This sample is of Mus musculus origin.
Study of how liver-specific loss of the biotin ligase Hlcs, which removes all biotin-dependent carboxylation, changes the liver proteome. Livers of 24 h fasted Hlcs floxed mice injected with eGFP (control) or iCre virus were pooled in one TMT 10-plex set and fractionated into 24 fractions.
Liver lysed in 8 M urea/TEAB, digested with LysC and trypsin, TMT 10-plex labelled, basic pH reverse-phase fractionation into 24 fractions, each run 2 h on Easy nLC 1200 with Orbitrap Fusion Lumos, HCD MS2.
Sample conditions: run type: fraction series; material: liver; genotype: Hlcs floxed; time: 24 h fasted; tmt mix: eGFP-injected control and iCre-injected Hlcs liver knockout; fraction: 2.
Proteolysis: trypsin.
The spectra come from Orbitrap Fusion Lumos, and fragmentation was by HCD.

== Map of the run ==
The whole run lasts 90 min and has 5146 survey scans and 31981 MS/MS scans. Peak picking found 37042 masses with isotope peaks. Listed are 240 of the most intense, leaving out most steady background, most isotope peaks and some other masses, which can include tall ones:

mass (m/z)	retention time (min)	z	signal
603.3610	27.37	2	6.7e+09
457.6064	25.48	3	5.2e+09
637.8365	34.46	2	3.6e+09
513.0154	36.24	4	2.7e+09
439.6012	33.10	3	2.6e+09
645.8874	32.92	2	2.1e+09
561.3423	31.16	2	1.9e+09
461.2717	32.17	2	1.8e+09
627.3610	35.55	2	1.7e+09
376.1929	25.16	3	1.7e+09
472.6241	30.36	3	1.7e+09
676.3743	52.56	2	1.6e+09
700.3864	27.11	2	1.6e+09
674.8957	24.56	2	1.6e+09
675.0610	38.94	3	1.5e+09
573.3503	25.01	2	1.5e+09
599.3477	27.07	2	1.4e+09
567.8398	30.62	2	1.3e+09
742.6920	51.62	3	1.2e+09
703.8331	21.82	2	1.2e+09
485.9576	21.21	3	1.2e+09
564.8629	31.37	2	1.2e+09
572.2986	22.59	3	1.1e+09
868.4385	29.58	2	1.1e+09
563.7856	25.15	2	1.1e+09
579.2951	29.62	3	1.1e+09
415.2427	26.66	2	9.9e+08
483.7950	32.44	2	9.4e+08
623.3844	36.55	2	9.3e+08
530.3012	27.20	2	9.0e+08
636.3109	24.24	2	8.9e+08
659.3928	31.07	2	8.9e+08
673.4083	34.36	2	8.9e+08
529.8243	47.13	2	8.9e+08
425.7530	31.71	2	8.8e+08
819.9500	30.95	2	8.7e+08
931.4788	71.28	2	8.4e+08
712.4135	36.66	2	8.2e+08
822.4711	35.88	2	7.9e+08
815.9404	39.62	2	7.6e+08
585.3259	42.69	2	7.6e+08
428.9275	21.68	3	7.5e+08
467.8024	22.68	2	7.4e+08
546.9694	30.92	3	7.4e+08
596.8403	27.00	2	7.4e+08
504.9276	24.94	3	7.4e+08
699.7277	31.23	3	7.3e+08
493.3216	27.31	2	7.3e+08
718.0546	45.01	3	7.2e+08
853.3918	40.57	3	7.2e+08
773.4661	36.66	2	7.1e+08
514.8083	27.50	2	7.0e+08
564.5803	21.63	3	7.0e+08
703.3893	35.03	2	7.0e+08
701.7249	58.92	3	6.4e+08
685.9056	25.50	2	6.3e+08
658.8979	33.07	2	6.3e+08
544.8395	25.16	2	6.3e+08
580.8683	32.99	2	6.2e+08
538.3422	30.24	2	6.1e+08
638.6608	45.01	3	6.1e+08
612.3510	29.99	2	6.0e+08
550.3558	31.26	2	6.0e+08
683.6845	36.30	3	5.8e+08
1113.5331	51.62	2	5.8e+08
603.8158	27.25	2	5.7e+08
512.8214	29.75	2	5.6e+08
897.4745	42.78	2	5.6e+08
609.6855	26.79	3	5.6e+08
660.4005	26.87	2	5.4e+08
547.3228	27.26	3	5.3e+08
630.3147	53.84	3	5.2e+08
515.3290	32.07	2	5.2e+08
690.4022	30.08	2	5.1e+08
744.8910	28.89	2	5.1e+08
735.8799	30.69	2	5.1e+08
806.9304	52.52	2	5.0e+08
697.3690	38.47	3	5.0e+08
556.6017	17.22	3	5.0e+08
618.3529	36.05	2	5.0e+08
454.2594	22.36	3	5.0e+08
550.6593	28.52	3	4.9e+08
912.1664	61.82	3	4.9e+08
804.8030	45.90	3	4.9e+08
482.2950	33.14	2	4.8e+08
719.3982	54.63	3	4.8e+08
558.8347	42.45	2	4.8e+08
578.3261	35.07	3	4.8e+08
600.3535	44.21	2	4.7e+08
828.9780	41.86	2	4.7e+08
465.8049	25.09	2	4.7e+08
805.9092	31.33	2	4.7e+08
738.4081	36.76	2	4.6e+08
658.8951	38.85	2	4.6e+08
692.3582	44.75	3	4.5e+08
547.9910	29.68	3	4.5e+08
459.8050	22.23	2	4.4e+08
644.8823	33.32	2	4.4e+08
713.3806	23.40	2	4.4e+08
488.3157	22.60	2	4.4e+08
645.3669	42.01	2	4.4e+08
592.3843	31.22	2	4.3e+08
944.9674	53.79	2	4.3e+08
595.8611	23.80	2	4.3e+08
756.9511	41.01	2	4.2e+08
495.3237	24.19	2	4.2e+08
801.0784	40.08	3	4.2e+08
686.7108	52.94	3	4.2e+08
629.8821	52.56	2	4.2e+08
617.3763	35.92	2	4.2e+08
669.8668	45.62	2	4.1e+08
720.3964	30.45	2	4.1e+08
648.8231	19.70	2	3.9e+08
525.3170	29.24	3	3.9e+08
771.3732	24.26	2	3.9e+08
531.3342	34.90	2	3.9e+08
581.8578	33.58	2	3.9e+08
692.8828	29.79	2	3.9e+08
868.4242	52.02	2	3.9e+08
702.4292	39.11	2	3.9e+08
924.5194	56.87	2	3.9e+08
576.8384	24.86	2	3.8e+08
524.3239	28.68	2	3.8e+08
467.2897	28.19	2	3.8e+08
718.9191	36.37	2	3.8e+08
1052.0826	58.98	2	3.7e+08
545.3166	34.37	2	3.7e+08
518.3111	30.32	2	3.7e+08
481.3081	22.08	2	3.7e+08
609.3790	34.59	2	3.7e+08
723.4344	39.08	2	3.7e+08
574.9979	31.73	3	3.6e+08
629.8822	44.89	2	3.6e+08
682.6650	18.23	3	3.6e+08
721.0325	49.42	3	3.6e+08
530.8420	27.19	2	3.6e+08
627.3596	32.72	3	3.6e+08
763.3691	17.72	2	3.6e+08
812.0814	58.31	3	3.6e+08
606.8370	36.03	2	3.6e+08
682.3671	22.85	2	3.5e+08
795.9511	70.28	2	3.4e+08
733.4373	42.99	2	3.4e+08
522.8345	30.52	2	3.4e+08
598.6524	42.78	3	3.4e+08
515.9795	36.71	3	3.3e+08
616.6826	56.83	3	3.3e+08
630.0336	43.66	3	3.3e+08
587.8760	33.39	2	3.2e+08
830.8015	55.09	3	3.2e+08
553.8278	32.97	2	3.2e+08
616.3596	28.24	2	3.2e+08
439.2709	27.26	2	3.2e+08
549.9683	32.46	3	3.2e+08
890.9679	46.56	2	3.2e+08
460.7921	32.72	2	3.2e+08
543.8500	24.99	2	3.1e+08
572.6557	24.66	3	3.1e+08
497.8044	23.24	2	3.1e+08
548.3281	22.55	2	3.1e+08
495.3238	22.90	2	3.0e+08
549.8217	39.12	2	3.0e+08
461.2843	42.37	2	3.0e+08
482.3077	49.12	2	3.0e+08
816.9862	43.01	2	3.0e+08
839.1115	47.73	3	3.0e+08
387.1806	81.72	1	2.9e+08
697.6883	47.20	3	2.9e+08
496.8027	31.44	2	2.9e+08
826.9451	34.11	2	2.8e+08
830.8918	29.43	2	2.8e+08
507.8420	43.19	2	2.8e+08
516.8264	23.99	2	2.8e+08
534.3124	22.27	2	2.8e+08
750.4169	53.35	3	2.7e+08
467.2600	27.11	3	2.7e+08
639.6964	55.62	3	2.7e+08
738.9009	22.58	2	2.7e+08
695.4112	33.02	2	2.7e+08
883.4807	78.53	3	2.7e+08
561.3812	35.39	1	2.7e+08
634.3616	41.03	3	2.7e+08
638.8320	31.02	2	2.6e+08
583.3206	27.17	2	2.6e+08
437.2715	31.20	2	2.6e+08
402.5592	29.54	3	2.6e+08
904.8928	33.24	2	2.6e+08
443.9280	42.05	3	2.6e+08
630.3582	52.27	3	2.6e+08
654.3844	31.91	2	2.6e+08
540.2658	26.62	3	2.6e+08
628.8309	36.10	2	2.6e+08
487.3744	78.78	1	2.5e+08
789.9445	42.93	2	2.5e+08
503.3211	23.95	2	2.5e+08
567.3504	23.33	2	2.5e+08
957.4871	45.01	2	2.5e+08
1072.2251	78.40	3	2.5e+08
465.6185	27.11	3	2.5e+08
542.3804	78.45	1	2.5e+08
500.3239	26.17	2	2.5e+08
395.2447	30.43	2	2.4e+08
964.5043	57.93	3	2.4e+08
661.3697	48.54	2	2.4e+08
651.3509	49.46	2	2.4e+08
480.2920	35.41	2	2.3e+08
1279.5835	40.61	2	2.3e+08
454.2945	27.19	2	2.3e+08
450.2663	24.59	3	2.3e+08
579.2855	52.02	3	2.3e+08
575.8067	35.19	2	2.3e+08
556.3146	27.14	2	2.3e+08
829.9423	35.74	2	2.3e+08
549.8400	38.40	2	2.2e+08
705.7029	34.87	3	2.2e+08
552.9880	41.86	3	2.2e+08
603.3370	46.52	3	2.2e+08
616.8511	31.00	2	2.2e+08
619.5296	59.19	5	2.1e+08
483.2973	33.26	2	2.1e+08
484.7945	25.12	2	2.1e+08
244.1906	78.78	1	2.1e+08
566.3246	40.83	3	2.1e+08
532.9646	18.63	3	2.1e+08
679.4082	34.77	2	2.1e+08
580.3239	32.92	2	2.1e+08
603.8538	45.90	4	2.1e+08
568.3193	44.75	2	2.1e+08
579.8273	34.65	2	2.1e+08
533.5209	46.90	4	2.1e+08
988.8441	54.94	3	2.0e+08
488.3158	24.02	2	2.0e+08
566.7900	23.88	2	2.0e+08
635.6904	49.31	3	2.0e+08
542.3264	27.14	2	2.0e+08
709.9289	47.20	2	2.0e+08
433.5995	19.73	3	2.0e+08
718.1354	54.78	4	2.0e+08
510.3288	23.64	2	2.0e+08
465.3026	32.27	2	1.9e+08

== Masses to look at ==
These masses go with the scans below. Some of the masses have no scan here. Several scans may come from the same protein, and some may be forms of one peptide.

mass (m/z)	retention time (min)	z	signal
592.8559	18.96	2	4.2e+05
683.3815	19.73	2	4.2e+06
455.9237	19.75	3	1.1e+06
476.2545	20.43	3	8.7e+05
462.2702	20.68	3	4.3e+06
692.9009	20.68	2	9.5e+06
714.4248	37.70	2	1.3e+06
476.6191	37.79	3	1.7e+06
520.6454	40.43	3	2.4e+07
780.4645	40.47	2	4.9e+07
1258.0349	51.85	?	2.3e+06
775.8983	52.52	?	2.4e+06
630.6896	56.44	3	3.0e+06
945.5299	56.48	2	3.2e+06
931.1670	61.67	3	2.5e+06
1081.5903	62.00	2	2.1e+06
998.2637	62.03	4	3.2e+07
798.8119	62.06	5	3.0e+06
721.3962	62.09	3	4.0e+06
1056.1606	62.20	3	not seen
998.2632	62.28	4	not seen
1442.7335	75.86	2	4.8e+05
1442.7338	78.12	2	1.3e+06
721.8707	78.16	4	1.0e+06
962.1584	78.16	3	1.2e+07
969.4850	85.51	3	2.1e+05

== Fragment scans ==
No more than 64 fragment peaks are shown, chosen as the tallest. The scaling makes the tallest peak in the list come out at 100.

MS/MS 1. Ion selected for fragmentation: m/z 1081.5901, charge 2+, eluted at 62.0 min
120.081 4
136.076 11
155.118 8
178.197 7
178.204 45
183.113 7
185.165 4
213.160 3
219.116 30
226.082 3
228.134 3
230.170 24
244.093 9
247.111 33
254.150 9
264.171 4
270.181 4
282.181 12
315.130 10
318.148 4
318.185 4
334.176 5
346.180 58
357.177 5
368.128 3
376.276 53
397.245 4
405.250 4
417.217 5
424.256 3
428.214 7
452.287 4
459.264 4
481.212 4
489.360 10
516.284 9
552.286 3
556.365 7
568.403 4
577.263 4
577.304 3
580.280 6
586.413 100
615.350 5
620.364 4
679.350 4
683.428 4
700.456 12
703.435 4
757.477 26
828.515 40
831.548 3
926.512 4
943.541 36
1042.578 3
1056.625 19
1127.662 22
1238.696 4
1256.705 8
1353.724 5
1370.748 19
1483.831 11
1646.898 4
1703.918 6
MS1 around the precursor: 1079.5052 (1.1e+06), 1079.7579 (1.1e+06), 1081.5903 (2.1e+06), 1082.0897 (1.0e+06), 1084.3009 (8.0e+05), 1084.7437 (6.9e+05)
Best candidate: M[Oxidation]VVLGYINEAIDAGNPLK[TMT6plex] [99%]
Marked peaks: y1 = 376.276; y2 = 489.360; y3 = 586.413; y4 = 700.456; y5 = 757.477; y6 = 828.515; y7 = 943.541; y8 = 1056.625; y9 = 1127.662; y10 = 1256.705; y11 = 1370.748; y12 = 1483.831; y13 = 1646.898; y14 = 1703.918; b2 = 247.111; b3 = 346.180; b4 = 459.264; b5 = 516.284; b6 = 679.350; y3-H2O = 568.403; y4-NH3 = 683.428; y7-NH3 = 926.512; y10-H2O = 1238.696; y11-NH3 = 1353.724; b2-CH4SO = 183.113; b3-CH4SO = 282.181; b5-CH4SO = 452.287; b6-CH4SO = 615.350; a2 = 219.116; a3 = 318.185; VL-CO internal = 185.165; VL internal = 213.160; NE-H2O internal = 226.082; IN internal = 228.134; NE internal = 244.093; VLG internal = 270.181; NEA internal = 315.130; LGY internal = 334.176; INE internal = 357.177; INEA internal = 428.214; Imm-Y = 136.076; tag ion = 230.170

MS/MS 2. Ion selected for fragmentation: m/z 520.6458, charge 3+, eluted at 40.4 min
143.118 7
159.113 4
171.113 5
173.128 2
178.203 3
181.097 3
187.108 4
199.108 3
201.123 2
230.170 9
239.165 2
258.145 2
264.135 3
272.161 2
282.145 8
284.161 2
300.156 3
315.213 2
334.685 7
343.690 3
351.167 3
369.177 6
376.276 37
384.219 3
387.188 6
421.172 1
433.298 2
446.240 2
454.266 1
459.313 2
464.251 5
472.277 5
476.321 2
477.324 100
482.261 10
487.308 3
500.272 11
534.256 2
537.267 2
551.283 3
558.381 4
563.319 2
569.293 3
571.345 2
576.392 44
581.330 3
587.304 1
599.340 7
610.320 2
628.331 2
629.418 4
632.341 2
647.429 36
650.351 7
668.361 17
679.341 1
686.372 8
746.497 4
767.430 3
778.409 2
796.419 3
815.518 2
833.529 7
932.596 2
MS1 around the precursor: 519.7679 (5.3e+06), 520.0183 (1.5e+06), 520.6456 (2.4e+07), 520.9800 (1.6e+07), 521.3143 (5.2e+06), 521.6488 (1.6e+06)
Best candidate: GAPTTSLVSVAVTK[TMT6plex] [99%]
Marked peaks: y1 = 376.276; y2 = 477.324; y2 2+ = 239.165; y3 = 576.392; y4 = 647.429; y5 = 746.497; y6 = 833.529; y7 = 932.596; b7 = 628.331; y2-H2O = 459.313; y3-H2O = 558.381; y4-H2O = 629.418; y4-H2O 2+ = 315.213; y6-H2O = 815.518; b7-H2O = 610.320; b9-H2O = 796.419; VA-CO internal = 143.118; VS-CO internal = 159.113; VA internal = 171.113; SL-CO internal = 173.128; PT-H2O internal = 181.097; VS internal = 187.108; PT internal = 199.108; SL internal = 201.123; SVA internal = 258.145; AVT internal = 272.161; PTT-H2O internal = 282.145; PTT internal = 300.156; PTTS internal = 387.188; PTTSL internal = 500.272; PTTSLV internal = 599.340; tag ion = 230.170

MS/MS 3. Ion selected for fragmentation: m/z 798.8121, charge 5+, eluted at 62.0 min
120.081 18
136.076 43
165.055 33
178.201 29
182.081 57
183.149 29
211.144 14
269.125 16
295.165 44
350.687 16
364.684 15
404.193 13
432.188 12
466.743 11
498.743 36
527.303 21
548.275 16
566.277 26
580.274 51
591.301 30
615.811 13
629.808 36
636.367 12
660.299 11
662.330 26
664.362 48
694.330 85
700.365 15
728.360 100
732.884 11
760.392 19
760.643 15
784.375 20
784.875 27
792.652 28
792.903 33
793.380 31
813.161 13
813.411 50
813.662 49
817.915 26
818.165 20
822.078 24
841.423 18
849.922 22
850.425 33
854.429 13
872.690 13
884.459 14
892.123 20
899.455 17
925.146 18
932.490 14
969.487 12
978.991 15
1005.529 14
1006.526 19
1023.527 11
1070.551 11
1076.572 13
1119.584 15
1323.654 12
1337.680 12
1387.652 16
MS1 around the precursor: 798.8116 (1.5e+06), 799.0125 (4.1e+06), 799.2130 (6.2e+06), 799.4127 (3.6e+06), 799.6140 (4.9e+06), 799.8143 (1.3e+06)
Best candidate: [TMT6plex]-VM[Oxidation]DHPGNYVEPTIVTGLAHDAPIVHQETFAPILY [90%]
Marked peaks: y1 = 182.081; y2 = 295.165; b3 = 591.301; b4 = 728.360; b4 2+ = 364.684; b7 2+ = 498.743; b8 2+ = 580.274; b9 2+ = 629.808; b10 = 1387.652; b10 2+ = 694.330; b12 2+ = 793.380; b13 2+ = 849.922; b14 2+ = 899.455; b18 2+ = 1070.551; b3-CH4SO = 527.303; b4-CH4SO = 664.362; b10-CH4SO = 1323.654; b12-H2O 2+ = 784.375; b16-H2O 2+ = 969.487; a4 = 700.365; PI-CO internal = 183.149; PI internal = 211.144; PGN internal = 269.125; PGNY internal = 432.188; PGNYVE internal = 660.299; Imm-F = 120.081; Imm-Y = 136.076; b12-H2O 2+ isotope = 784.875; b13 2+ isotope = 850.425

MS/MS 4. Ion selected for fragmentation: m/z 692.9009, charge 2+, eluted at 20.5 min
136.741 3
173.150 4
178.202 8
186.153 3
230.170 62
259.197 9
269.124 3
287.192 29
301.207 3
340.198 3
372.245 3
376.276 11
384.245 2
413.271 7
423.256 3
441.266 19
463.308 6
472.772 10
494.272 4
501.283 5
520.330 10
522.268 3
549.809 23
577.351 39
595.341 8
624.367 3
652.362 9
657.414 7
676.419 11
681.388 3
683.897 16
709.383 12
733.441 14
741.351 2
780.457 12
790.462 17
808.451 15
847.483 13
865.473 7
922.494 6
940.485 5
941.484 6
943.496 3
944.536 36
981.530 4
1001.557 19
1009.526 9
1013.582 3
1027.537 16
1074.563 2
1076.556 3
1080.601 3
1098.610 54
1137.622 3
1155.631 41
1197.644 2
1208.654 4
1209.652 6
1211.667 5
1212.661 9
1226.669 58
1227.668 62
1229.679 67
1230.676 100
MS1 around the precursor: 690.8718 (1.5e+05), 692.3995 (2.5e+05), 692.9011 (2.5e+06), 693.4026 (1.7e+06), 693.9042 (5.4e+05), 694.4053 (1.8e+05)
Best candidate: [TMT6plex]-GPGPGGGVGGSK[TMT6plex] [99%]
Marked peaks: y1 = 376.276; y2 = 463.308; y3 = 520.330; y4 = 577.351; y5 = 676.419; y6 = 733.441; y7 = 790.462; y8 = 847.483; y9 = 944.536; y9 2+ = 472.772; y10 = 1001.557; y10 2+ = 501.283; y11 = 1098.610; y11 2+ = 549.809; b1 = 287.192; b2 = 384.245; b3 = 441.266; b5 = 595.341; b6 = 652.362; b7 = 709.383; b8 = 808.451; b9 = 865.473; b10 = 922.494; b11 = 1009.526; y11-H2O = 1080.601; b3-H2O = 423.256; a1 = 259.197; a3 = 413.271; a6 = 624.367; a7 = 681.388; a8 = 780.457; a11 = 981.530; prec-H2O 2+ = 683.897; GPGG internal = 269.124; tag ion = 230.170

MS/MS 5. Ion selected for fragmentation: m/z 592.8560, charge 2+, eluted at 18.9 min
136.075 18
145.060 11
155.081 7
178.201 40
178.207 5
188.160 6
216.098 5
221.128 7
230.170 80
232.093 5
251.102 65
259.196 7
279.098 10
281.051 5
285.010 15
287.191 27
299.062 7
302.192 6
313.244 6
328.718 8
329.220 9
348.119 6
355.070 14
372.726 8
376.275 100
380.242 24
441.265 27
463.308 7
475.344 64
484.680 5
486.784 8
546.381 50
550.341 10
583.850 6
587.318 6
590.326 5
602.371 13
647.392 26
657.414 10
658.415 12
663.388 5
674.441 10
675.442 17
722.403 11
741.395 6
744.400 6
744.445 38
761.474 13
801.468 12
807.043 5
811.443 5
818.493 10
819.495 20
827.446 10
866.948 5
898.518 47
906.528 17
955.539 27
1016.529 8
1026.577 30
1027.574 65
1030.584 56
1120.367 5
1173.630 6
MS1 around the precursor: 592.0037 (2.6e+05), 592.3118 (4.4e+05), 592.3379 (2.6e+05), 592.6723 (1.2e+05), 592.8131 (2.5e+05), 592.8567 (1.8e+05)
Best candidate: [TMT6plex]-GPGPPSSK[TMT6plex] [99%]
Marked peaks: y1 = 376.275; y2 = 463.308; y3 = 550.341; y4 = 647.392; y5 = 744.445; y5 2+ = 372.726; y6 = 801.468; y7 = 898.518; b1 = 287.191; b3 = 441.265; b6 = 722.403; a1 = 259.196; prec-H2O 2+ = 583.850; tag ion = 230.170

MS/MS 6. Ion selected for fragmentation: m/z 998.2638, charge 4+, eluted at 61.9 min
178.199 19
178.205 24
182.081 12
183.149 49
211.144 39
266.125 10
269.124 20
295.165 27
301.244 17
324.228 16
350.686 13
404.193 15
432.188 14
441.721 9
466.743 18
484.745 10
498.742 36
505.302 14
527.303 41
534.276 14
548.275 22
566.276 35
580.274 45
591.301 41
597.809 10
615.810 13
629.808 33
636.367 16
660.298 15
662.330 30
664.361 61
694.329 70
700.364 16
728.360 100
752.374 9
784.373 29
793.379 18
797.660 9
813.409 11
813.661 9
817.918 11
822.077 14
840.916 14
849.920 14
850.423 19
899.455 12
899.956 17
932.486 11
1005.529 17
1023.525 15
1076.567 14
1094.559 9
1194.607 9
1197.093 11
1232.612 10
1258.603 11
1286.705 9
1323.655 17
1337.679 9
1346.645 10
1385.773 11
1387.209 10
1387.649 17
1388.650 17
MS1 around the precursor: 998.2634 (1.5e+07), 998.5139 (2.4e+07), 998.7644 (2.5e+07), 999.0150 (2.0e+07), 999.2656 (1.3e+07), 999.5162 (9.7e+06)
The same neutral mass as scan 3, in a different charge state and at about the same time. The peaks in common include that scan's b9 2+, b10, b10 2+, b12 2+, b13 2+, b14 2+, y1 and y2.
Best candidate: [TMT6plex]-VM[Oxidation]DHPGNYVEPTIVTGLAHDAPIVHQETFAPILY [90%]
Marked peaks: y1 = 182.081; y2 = 295.165; y4 = 505.302; b3 = 591.301; b4 = 728.360; b6 2+ = 441.721; b7 2+ = 498.742; b8 2+ = 580.274; b9 = 1258.603; b9 2+ = 629.808; b10 = 1387.649; b10 2+ = 694.329; b12 2+ = 793.379; b13 2+ = 849.920; b14 2+ = 899.455; b3-CH4SO = 527.303; b4-CH4SO = 664.361; b9-CH4SO = 1194.607; b10-CH4SO = 1323.655; b12-H2O 2+ = 784.373; b13-H2O 2+ = 840.916; a1 = 301.244; a4 = 700.364; PI-CO internal = 183.149; PI internal = 211.144; HQ internal = 266.125; PGN internal = 269.124; PIL internal = 324.228; PGNY internal = 432.188; PGNYVE internal = 660.298; b13 2+ isotope = 850.423; b14 2+ isotope = 899.956; b10 isotope = 1388.650

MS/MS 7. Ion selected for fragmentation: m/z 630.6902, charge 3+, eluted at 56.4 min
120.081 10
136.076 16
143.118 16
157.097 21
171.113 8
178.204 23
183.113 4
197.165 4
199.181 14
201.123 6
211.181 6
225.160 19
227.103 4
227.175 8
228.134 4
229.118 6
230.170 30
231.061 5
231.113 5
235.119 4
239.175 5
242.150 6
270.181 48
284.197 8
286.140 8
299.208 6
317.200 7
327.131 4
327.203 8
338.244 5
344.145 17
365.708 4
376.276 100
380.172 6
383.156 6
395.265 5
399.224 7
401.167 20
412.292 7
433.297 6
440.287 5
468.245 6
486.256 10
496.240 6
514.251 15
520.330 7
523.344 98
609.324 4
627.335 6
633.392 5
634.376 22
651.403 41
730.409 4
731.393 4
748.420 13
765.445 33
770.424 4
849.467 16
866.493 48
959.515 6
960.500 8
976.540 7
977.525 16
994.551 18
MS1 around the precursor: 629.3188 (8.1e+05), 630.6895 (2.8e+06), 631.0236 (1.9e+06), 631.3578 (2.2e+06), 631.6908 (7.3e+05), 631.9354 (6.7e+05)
Best candidate: GVLLGIDDLQTNQFK[TMT6plex] [99%]
Marked peaks: y1 = 376.276; y2 = 523.344; y3 = 651.403; y4 = 765.445; y5 = 866.493; y6 = 994.551; b2 = 157.097; b3 = 270.181; b5 = 440.287; y3-H2O = 633.392; y3-NH3 = 634.376; y4-NH3 = 748.420; y5-NH3 = 849.467; y6-H2O = 976.540; y6-NH3 = 977.525; a5 = 412.292; LG-CO internal = 143.118; LG internal = 171.113; LL-CO internal = 199.181; ID-CO internal = 201.123; LL internal = 227.175; ID internal = 229.118; DD internal = 231.061; LQ internal = 242.150; LLG internal = 284.197; GID internal = 286.140; IDD internal = 344.145; LGID internal = 399.224; GIDD internal = 401.167; Imm-F = 120.081; tag ion = 230.170

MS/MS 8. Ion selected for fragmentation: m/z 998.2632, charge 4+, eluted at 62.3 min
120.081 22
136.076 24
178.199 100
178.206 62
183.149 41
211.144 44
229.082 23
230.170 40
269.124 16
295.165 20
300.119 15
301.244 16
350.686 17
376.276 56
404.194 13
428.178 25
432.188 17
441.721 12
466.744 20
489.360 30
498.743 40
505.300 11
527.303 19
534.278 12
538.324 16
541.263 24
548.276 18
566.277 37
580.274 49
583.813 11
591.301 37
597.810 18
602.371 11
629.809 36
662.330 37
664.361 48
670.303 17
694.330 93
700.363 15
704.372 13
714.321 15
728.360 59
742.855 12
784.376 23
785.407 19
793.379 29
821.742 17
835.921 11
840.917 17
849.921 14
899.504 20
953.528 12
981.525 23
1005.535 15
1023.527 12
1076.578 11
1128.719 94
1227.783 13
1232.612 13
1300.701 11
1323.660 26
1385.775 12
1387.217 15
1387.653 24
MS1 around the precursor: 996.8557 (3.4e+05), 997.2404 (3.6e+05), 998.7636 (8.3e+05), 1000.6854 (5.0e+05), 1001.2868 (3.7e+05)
Same neutral mass as scan 3, in a different charge state and at about the same time. The peaks in common include that scan's b7 2+, b8 2+, b9 2+, b10, b10 2+, b12 2+, b13 2+ and y2.
Best candidate: [TMT6plex]-VM[Oxidation]DHPGNYVEPTIVTGLAHDAPIVHQETFAPILY [90%]
Marked peaks: y2 = 295.165; y4 = 505.300; b3 = 591.301; b4 = 728.360; b6 2+ = 441.721; b7 2+ = 498.743; b8 2+ = 580.274; b9 2+ = 629.809; b10 = 1387.653; b10 2+ = 694.330; b11 2+ = 742.855; b12 2+ = 793.379; b13 2+ = 849.921; b21 3+ = 821.742; b3-CH4SO = 527.303; b4-CH4SO = 664.361; b10-CH4SO = 1323.660; b12-H2O 2+ = 784.376; b13-H2O 2+ = 840.917; a1 = 301.244; a4 = 700.363; PGN internal = 269.124; PGNY internal = 432.188; PIVHQE internal = 704.372; Imm-F = 120.081; Imm-Y = 136.076; tag ion = 230.170

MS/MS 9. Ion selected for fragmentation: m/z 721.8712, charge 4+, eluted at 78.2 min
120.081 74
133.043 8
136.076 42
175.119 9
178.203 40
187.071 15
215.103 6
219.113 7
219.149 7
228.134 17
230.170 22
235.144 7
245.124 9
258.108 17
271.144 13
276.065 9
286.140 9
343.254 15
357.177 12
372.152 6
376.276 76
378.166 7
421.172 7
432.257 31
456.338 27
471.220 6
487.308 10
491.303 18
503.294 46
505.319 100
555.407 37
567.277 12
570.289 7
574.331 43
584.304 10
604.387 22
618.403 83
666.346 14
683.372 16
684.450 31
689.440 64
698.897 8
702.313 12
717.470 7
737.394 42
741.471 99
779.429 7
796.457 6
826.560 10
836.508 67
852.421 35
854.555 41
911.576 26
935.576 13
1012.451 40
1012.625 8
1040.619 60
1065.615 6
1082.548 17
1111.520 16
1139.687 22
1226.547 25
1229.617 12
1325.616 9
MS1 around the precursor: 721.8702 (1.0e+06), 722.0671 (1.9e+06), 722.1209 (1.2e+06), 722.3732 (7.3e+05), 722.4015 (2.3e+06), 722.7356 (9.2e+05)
Best candidate: [TMT6plex]-ILVEGIGEVQEYVDVC[Carbamidomethyl]DYAAGLSR [99%]
Marked peaks: y1 = 175.119; y4 = 432.257; y5 = 503.294; y6 = 574.331; y7 = 737.394; y8 = 852.421; y9 = 1012.451; y10 = 1111.520; y11 = 1226.547; y12 = 1325.616; b1 = 343.254; b2 = 456.338; b3 = 555.407; b4 = 684.450; b5 = 741.471; b6 = 854.555; b7 = 911.576; b8 = 1040.619; b9 = 1139.687; y2-NH3 = 245.124; a6 = 826.560; a8 = 1012.625; EG internal = 187.071; VD internal = 215.103; VQ internal = 228.134; QE internal = 258.108; C[Carbamidomethyl]D internal = 276.065; VEG internal = 286.140; EVQ internal = 357.177; YVD internal = 378.166; QEY internal = 421.172; Imm-C(cam) = 133.043; Imm-Y = 136.076; tag ion = 230.170

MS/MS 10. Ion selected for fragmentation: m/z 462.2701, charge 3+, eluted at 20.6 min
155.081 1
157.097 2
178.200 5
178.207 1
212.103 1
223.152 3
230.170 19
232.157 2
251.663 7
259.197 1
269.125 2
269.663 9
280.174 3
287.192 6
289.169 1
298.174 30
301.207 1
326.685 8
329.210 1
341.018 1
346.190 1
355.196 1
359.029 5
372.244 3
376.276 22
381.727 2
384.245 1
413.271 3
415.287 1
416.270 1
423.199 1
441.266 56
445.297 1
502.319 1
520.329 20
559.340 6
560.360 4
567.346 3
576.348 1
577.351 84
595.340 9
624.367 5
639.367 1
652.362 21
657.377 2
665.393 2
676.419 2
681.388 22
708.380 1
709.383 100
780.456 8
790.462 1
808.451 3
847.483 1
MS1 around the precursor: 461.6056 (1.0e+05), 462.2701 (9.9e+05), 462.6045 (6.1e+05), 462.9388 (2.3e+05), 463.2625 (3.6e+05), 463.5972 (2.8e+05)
The same neutral mass as scan 4, at another charge and at about the same time. Shared peaks include that scan's b7, b8, y1, y3, y4, y5, y7 and y8.
Best candidate: [TMT6plex]-GPGPGGGVGGSK[TMT6plex] [99%]
Marked peaks: y1 = 376.276; y2 2+ = 232.157; y3 = 520.329; y4 = 577.351; y5 = 676.419; y7 = 790.462; y8 = 847.483; b1 = 287.192; b2 = 384.245; b3 = 441.266; b5 = 595.340; b6 = 652.362; b7 = 709.383; b8 = 808.451; y2-H2O = 445.297; y2-H2O 2+ = 223.152; y3-H2O = 502.319; y3-H2O 2+ = 251.663; y4-H2O = 559.340; y4-H2O 2+ = 280.174; a1 = 259.197; a3 = 413.271; a5 = 567.346; a6 = 624.367; a7 = 681.388; a8 = 780.456; PG internal = 155.081; GV internal = 157.097; GPG internal = 212.103; GPGG internal = 269.125; PGPGGG internal = 423.199; tag ion = 230.170

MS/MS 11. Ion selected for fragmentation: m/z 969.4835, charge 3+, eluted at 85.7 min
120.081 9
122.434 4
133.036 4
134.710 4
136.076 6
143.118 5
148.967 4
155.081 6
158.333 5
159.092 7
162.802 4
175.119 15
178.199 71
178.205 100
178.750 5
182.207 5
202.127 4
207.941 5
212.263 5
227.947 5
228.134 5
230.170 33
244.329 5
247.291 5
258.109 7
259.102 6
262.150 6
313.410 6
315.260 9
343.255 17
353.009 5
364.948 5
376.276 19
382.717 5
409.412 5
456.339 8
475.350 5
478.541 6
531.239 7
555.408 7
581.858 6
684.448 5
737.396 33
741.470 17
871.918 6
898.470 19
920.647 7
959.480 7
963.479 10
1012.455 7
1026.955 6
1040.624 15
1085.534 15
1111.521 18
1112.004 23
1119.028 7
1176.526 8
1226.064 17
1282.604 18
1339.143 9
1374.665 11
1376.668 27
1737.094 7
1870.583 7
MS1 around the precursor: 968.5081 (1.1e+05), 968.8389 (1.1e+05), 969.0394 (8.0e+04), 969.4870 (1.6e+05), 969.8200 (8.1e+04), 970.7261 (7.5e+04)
Compared with scan 9, the neutral mass is about 21.97 Da heavier. Shared peaks include scan 9's b3, b4, b5, b8, y1, y7, y9 and y10.
Best candidate: [TMT6plex]-ILVEGIGEVQEYVDVC[Carbamidomethyl]DYAAGLSR + a sodium ion in place of a proton (+21.982 Da) (site open) [90%]
Marked peaks: y1 = 175.119; y2 = 262.150; y7 = 737.396; y9 = 1012.455; y10 = 1111.521; y18 2+ = 1026.955; y20 2+ = 1112.004; y21 2+ = 1176.526; y22 2+ = 1226.064; y23 2+ = 1282.604; b1 = 343.255; b2 = 456.339; b3 = 555.408; b4 = 684.448; b5 = 741.470; b8 = 1040.624; a1 = 315.260; prec-H2O 3+ = 963.479; GIG internal = 228.134; Imm-Y = 136.076; tag ion = 230.170

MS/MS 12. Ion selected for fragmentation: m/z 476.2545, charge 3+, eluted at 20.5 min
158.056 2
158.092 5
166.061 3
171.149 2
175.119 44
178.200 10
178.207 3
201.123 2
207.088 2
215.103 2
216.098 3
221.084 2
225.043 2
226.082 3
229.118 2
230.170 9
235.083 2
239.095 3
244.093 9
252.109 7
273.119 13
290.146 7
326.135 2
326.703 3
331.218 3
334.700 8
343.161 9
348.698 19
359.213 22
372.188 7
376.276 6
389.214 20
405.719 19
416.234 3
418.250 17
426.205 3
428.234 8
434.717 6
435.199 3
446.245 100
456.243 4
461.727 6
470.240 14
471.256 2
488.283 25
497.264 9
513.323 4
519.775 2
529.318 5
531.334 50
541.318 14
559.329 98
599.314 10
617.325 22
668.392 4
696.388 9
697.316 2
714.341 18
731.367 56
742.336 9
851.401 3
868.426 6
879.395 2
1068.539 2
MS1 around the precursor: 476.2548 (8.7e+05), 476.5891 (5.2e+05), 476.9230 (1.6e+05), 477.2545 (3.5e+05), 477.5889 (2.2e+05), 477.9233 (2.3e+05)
Best candidate: [TMT6plex]-ESIHNEVVDR [99%]
Marked peaks: y1 = 175.119; y2 = 290.146; y3 = 389.214; y4 = 488.283; y5 = 617.325; y6 = 731.367; y7 = 868.426; y7 2+ = 434.717; y9 = 1068.539; b1 = 359.213; b2 = 446.245; b3 = 559.329; b4 = 696.388; b4 2+ = 348.698; b5 2+ = 405.719; b6 2+ = 470.240; b7 2+ = 519.775; y1-NH3 = 158.092; y2-NH3 = 273.119; y3-NH3 = 372.188; y4-NH3 = 471.256; y5-H2O = 599.314; y6-NH3 = 714.341; y7-NH3 = 851.401; y7-NH3 2+ = 426.205; b2-H2O = 428.234; b3-H2O = 541.318; b6-NH3 2+ = 461.727; a1 = 331.218; a2 = 418.250; a3 = 531.334; a4 = 668.392; SI internal = 201.123; VD internal = 215.103; NE-CO internal = 216.098; NE-H2O internal = 226.082; EV internal = 229.118; NE internal = 244.093; HN internal = 252.109; NEV internal = 343.161; tag ion = 230.170

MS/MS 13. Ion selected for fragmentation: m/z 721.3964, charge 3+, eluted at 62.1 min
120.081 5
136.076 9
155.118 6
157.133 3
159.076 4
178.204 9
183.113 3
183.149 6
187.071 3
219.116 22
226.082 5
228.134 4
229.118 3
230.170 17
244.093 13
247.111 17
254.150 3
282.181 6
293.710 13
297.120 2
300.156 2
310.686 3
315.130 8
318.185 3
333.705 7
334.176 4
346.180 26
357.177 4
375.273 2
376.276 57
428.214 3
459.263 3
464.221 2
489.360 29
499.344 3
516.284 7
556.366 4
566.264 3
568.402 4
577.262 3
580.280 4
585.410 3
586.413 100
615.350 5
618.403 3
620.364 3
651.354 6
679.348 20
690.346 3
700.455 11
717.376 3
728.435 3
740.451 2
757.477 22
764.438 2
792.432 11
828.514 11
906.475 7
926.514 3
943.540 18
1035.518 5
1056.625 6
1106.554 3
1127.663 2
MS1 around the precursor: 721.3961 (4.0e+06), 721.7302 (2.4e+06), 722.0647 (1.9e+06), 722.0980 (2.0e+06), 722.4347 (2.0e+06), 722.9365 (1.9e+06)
The same neutral mass as scan 1, in a different charge state and at about the same time. The peaks in common include that scan's y2, y3, y4, y5, y6, y7, y8 and y9.
Best candidate: M[Oxidation]VVLGYINEAIDAGNPLK[TMT6plex] [99%]
Marked peaks: y1 = 376.276; y2 = 489.360; y3 = 586.413; y3 2+ = 293.710; y4 = 700.455; y5 = 757.477; y6 = 828.514; y7 = 943.540; y8 = 1056.625; y9 = 1127.663; b2 = 247.111; b3 = 346.180; b4 = 459.263; b5 = 516.284; b6 = 679.348; b7 = 792.432; b8 = 906.475; b9 = 1035.518; b10 = 1106.554; y3-H2O = 568.402; y5-NH3 = 740.451; y7-NH3 = 926.514; b2-CH4SO = 183.113; b3-CH4SO = 282.181; b6-CH4SO = 615.350; b7-CH4SO = 728.435; a2 = 219.116; a3 = 318.185; a6 = 651.354; a7 = 764.438; DA-CO internal = 159.076; DA internal = 187.071; NE-H2O internal = 226.082; IN internal = 228.134; ID internal = 229.118; NE internal = 244.093; NEA-H2O internal = 297.120; AID internal = 300.156; NEA internal = 315.130; LGY internal = 334.176; INE internal = 357.177; INEA internal = 428.214; Imm-Y = 136.076; tag ion = 230.170

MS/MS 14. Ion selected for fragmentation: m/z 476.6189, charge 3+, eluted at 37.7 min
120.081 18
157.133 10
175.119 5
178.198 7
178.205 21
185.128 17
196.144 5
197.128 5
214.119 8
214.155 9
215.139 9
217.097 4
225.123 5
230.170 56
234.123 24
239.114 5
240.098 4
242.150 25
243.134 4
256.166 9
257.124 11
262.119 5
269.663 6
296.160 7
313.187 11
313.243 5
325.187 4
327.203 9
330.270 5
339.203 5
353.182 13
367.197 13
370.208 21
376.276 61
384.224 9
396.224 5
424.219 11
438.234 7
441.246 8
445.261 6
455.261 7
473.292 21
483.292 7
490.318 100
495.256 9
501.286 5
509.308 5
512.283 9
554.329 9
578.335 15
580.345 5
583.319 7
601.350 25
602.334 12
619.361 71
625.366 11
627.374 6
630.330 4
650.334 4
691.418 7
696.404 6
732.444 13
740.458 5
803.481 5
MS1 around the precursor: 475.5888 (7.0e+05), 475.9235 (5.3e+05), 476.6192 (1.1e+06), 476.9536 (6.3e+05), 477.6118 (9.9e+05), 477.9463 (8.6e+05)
Best candidate: LQQIAAALENK[TMT6plex] [99%]
Marked peaks: y1 = 376.276; y2 = 490.318; y3 = 619.361; y4 = 732.444; y5 = 803.481; b2 = 242.150; b3 = 370.208; b4 = 483.292; b5 = 554.329; b6 = 625.366; b7 = 696.404; y2-NH3 = 473.292; y3-H2O = 601.350; y3-NH3 = 602.334; b2-NH3 = 225.123; b3-NH3 = 353.182; a2 = 214.155; IA-CO internal = 157.133; IA internal = 185.128; AAA internal = 214.119; LE-CO internal = 215.139; LE internal = 243.134; IAA internal = 256.166; QQ internal = 257.124; QIA internal = 313.187; IAAA internal = 327.203; QIAA internal = 384.224; QQIA internal = 441.246; tag ion = 230.170

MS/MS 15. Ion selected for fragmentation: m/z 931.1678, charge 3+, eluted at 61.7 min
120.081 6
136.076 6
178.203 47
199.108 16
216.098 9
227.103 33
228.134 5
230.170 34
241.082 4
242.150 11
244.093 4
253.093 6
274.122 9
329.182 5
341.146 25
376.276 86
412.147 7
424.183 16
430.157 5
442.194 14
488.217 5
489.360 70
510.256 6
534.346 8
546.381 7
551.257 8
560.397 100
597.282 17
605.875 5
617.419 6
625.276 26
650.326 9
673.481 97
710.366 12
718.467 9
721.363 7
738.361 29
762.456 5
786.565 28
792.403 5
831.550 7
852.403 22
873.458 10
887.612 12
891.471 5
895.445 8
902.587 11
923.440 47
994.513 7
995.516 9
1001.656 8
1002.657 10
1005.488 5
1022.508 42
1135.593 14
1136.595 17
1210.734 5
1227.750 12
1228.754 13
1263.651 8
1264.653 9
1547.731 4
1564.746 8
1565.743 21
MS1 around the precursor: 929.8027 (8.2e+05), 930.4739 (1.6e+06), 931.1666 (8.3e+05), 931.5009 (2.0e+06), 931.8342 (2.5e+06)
Best candidate: MAAVDHINAVLQEGDPENTLLALK[TMT6plex] [99%]
Marked peaks: y1 = 376.276; y2 = 489.360; y3 = 560.397; y4 = 673.481; y5 = 786.565; y6 = 887.612; y7 = 1001.656; y9 = 1227.750; b3 = 274.122; b5 = 488.217; b6 = 625.276; b7 = 738.361; b8 = 852.403; b9 = 923.440; b10 = 1022.508; b11 = 1135.593; b12 = 1263.651; b15 = 1564.746; y9-NH3 = 1210.734; b10-NH3 = 1005.488; a6 = 597.282; a7 = 710.366; a9 = 895.445; a10 = 994.513; PE-CO internal = 199.108; NT internal = 216.098; PE internal = 227.103; IN internal = 228.134; LQ internal = 242.150; EN internal = 244.093; DH internal = 253.093; NTL internal = 329.182; PEN internal = 341.146; QEGD internal = 430.157; PENT internal = 442.194; tag ion = 230.170; a10 isotope = 995.516; y7 isotope = 1002.657; b11 isotope = 1136.595; y9 isotope = 1228.754; b12 isotope = 1264.653

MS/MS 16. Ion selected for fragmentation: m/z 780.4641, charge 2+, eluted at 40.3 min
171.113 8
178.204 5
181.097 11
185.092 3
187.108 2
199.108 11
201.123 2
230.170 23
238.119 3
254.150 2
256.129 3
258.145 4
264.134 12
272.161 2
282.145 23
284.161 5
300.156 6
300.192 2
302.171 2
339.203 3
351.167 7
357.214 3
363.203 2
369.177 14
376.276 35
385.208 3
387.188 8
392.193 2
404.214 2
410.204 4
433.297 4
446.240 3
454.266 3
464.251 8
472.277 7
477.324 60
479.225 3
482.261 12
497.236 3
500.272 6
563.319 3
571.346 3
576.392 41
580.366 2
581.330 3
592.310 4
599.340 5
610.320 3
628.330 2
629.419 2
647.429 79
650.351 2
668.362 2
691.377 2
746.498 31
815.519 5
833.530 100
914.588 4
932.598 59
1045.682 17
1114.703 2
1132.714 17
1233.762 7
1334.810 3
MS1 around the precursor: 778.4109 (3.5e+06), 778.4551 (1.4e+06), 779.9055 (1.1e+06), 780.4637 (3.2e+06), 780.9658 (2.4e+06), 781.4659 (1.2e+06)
The same neutral mass as scan 2, in a different charge state and at about the same time. Shared peaks include scan 2's b7, y1, y2, y3, y4, y5, y6 and y7.
Best candidate: GAPTTSLVSVAVTK[TMT6plex] [99%]
Marked peaks: y1 = 376.276; y2 = 477.324; y3 = 576.392; y4 = 647.429; y5 = 746.498; y6 = 833.530; y7 = 932.598; y8 = 1045.682; y9 = 1132.714; y10 = 1233.762; y11 = 1334.810; b7 = 628.330; y4-H2O = 629.419; y6-H2O = 815.519; y7-H2O = 914.588; y9-H2O = 1114.703; b5-H2O = 410.204; b6-H2O = 497.236; b7-H2O = 610.320; VA internal = 171.113; PT-H2O internal = 181.097; VS internal = 187.108; PT internal = 199.108; SL internal = 201.123; AVT-H2O internal = 254.150; SVA internal = 258.145; AVT internal = 272.161; PTT-H2O internal = 282.145; TSL-H2O internal = 284.161; PTT internal = 300.156; SLV internal = 300.192; TSL internal = 302.171; VSVA internal = 357.214; PTTS internal = 387.188; PTTSL internal = 500.272; PTTSLV internal = 599.340; tag ion = 230.170

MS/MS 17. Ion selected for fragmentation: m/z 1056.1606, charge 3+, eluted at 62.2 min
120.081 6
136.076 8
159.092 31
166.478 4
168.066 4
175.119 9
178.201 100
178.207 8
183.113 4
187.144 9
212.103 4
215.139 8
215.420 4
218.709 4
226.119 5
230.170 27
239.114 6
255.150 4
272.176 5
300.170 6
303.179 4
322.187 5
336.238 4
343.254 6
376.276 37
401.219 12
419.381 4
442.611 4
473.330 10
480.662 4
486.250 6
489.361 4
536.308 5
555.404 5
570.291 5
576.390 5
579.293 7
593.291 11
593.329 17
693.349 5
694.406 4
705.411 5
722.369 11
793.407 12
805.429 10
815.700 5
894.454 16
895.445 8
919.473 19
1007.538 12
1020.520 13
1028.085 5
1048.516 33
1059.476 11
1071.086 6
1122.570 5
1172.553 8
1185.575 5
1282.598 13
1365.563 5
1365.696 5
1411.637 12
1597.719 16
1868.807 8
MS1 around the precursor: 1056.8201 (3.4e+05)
Best candidate: [TMT6plex]-LFEGENEHLSSMNNYLSETYQEFR [99%]
Marked peaks: y1 = 175.119; y2 = 322.187; y3 2+ = 226.119; y4 = 579.293; y8 = 1059.476; y9 = 1172.553; y15 = 1868.807; b1 = 343.254; b5 = 805.429; b6 = 919.473; b7 = 1048.516; b8 = 1185.575; b8 2+ = 593.291; b10 2+ = 693.349; a7 = 1020.520; Imm-F = 120.081; Imm-Y = 136.076; tag ion = 230.170

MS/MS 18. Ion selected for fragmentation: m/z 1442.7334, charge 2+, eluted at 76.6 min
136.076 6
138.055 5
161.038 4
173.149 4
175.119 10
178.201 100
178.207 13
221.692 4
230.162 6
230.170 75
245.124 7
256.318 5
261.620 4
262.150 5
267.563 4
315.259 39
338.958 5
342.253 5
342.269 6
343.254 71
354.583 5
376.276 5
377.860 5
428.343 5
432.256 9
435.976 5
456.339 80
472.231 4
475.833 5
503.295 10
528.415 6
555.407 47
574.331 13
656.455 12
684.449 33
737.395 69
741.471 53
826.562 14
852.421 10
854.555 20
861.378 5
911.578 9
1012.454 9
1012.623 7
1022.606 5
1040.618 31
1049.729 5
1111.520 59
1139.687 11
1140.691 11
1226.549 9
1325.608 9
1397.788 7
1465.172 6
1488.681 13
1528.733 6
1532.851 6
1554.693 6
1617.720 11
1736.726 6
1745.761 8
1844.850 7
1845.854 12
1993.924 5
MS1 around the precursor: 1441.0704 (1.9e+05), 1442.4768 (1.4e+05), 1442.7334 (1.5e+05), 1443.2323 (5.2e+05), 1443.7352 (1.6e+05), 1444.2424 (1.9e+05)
The same neutral mass as scan 9, at another charge, but 2 min earlier. Shared peaks include that scan's y5, y6, y7, y8, y9, y10, y11 and y12.
Best candidate: [TMT6plex]-ILVEGIGEVQEYVDVC[Carbamidomethyl]DYAAGLSR [99%]
Marked peaks: y1 = 175.119; y2 = 262.150; y4 = 432.256; y5 = 503.295; y6 = 574.331; y7 = 737.395; y8 = 852.421; y9 = 1012.454; y10 = 1111.520; y11 = 1226.549; y12 = 1325.608; y13 = 1488.681; y14 = 1617.720; y16 = 1844.850; b1 = 343.254; b2 = 456.339; b3 = 555.407; b4 = 684.449; b5 = 741.471; b6 = 854.555; b7 = 911.578; b8 = 1040.618; b9 = 1139.687; y2-NH3 = 245.124; b8-H2O = 1022.606; a1 = 315.259; a2 = 428.343; a4 = 656.455; a6 = 826.562; a8 = 1012.623; Imm-Y = 136.076; tag ion = 230.170; b9 isotope = 1140.691; y16 isotope = 1845.854

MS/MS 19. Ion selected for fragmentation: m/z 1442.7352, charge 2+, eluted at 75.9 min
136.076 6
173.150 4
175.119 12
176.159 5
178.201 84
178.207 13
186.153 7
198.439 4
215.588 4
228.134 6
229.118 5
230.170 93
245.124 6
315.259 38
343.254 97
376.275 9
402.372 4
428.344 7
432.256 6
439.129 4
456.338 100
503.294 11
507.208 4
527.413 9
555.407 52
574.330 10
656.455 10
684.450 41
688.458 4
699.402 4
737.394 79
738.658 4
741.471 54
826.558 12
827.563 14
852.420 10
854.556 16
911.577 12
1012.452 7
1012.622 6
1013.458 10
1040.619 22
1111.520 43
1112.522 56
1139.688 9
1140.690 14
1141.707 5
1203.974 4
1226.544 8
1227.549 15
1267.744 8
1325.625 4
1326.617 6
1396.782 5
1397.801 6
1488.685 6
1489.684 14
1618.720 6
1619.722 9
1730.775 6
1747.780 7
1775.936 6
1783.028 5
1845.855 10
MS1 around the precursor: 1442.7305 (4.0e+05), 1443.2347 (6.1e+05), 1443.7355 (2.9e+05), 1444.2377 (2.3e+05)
The same neutral mass as scan 9, at another charge, but 2 min earlier. Recurring here: scan 9's y5, y6, y7, y8, y9, y10, y11 and y12.
Best candidate: [TMT6plex]-ILVEGIGEVQEYVDVC[Carbamidomethyl]DYAAGLSR [99%]
Marked peaks: y1 = 175.119; y4 = 432.256; y5 = 503.294; y6 = 574.330; y7 = 737.394; y8 = 852.420; y9 = 1012.452; y10 = 1111.520; y11 = 1226.544; y12 = 1325.625; y13 = 1488.685; b1 = 343.254; b2 = 456.338; b3 = 555.407; b4 = 684.450; b5 = 741.471; b6 = 854.556; b7 = 911.577; b8 = 1040.619; b9 = 1139.688; b10 = 1267.744; b11 = 1396.782; y2-NH3 = 245.124; a1 = 315.259; a2 = 428.344; a3 = 527.413; a4 = 656.455; a6 = 826.558; a8 = 1012.622; VQ internal = 228.134; VE internal = 229.118; C[Carbamidomethyl]DY internal = 439.129; EYVD internal = 507.208; Imm-Y = 136.076; tag ion = 230.170; y10 isotope = 1112.522

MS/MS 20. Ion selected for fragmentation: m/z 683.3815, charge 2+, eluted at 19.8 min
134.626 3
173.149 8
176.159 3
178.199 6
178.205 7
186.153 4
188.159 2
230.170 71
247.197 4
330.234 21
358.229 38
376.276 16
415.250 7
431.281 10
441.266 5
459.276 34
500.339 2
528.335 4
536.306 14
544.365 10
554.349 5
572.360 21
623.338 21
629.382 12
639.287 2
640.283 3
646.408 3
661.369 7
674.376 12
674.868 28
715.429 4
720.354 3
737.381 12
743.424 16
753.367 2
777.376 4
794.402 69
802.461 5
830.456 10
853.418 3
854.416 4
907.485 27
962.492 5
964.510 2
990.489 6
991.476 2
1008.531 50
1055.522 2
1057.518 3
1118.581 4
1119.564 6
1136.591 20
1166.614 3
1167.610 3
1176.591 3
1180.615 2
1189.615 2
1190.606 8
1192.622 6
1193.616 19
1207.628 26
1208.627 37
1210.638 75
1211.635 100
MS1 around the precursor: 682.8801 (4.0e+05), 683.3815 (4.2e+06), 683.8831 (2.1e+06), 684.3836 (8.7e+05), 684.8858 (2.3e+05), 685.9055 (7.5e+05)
Best candidate: [TMT6plex]-QTIGNSC[Carbamidomethyl]K[TMT6plex] [99%]
Marked peaks: y1 = 376.276; y2 = 536.306; y3 = 623.338; y4 = 737.381; y5 = 794.402; y6 = 907.485; y7 = 1008.531; b1 = 358.229; b2 = 459.276; b3 = 572.360; b4 = 629.382; b5 = 743.424; b6 = 830.456; b7 = 990.489; y4-NH3 = 720.354; y5-NH3 = 777.376; b2-H2O = 441.266; b3-H2O = 554.349; a1 = 330.234; a2 = 431.281; a3 = 544.365; a5 = 715.429; a6 = 802.461; a7 = 962.492; prec-H2O 2+ = 674.376; prec-NH3 2+ = 674.868; tag ion = 230.170

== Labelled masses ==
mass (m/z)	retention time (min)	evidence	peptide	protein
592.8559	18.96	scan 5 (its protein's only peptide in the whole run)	[TMT6plex]-GPGPPSSK[TMT6plex]	Arhgef16 (rests on one peptide)
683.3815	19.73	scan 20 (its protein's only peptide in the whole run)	[TMT6plex]-QTIGNSC[Carbamidomethyl]K[TMT6plex]	Eif5 (rests on one peptide)
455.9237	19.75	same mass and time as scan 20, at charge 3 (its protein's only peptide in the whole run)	[TMT6plex]-QTIGNSC[Carbamidomethyl]K[TMT6plex]	Eif5 (rests on one peptide)
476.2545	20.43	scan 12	[TMT6plex]-ESIHNEVVDR	Aldh7a1
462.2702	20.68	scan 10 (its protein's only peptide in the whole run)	[TMT6plex]-GPGPGGGVGGSK[TMT6plex]	Agfg2 (rests on one peptide)
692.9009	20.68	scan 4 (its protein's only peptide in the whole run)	[TMT6plex]-GPGPGGGVGGSK[TMT6plex]	Agfg2 (rests on one peptide)
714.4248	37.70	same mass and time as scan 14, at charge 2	LQQIAAALENK[TMT6plex]	Plxnb2
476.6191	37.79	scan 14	LQQIAAALENK[TMT6plex]	Plxnb2
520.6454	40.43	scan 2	GAPTTSLVSVAVTK[TMT6plex]	Aldh7a1
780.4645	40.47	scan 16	GAPTTSLVSVAVTK[TMT6plex]	Aldh7a1
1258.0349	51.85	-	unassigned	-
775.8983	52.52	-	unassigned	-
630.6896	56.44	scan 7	GVLLGIDDLQTNQFK[TMT6plex]	Iqgap2
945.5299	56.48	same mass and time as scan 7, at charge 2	GVLLGIDDLQTNQFK[TMT6plex]	Iqgap2
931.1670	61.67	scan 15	MAAVDHINAVLQEGDPENTLLALK[TMT6plex]	Iqgap2
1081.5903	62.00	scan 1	M[Oxidation]VVLGYINEAIDAGNPLK[TMT6plex]	Iqgap2
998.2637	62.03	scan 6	[TMT6plex]-VM[Oxidation]DHPGNYVEPTIVTGLAHDAPIVHQETFAPILY	Aldh7a1
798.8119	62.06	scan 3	[TMT6plex]-VM[Oxidation]DHPGNYVEPTIVTGLAHDAPIVHQETFAPILY	Aldh7a1
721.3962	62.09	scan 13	M[Oxidation]VVLGYINEAIDAGNPLK[TMT6plex]	Iqgap2
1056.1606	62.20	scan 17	[TMT6plex]-LFEGENEHLSSMNNYLSETYQEFR	Iqgap2
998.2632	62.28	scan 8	[TMT6plex]-VM[Oxidation]DHPGNYVEPTIVTGLAHDAPIVHQETFAPILY	Aldh7a1
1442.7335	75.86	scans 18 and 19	[TMT6plex]-ILVEGIGEVQEYVDVC[Carbamidomethyl]DYAAGLSR	Aldh7a1
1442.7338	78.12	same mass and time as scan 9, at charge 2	[TMT6plex]-ILVEGIGEVQEYVDVC[Carbamidomethyl]DYAAGLSR	Aldh7a1
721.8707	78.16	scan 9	[TMT6plex]-ILVEGIGEVQEYVDVC[Carbamidomethyl]DYAAGLSR	Aldh7a1
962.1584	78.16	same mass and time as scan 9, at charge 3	[TMT6plex]-ILVEGIGEVQEYVDVC[Carbamidomethyl]DYAAGLSR	Aldh7a1
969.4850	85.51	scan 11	[TMT6plex]-ILVEGIGEVQEYVDVC[Carbamidomethyl]DYAAGLSR + a sodium ion in place of a proton (+21.982 Da) (site open)	Aldh7a1

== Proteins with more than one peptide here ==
- Scans 1, 7, 13, 15 and 17: 4 peptides of Ras GTPase-activating-like protein IQGAP2 (Iqgap2, Q3UQ44). These scans cover residues 304-327, 454-471, 1153-1176 and 1490-1504 of its 1575 residues.
- Scans 2, 3, 6, 8, 9, 11, 12, 16, 18 and 19: 4 peptides of Alpha-aminoadipic semialdehyde dehydrogenase (Aldh7a1, Q9DBF1). These scans cover residues 139-162, 219-232, 340-349 and 401-434 of its 539 residues.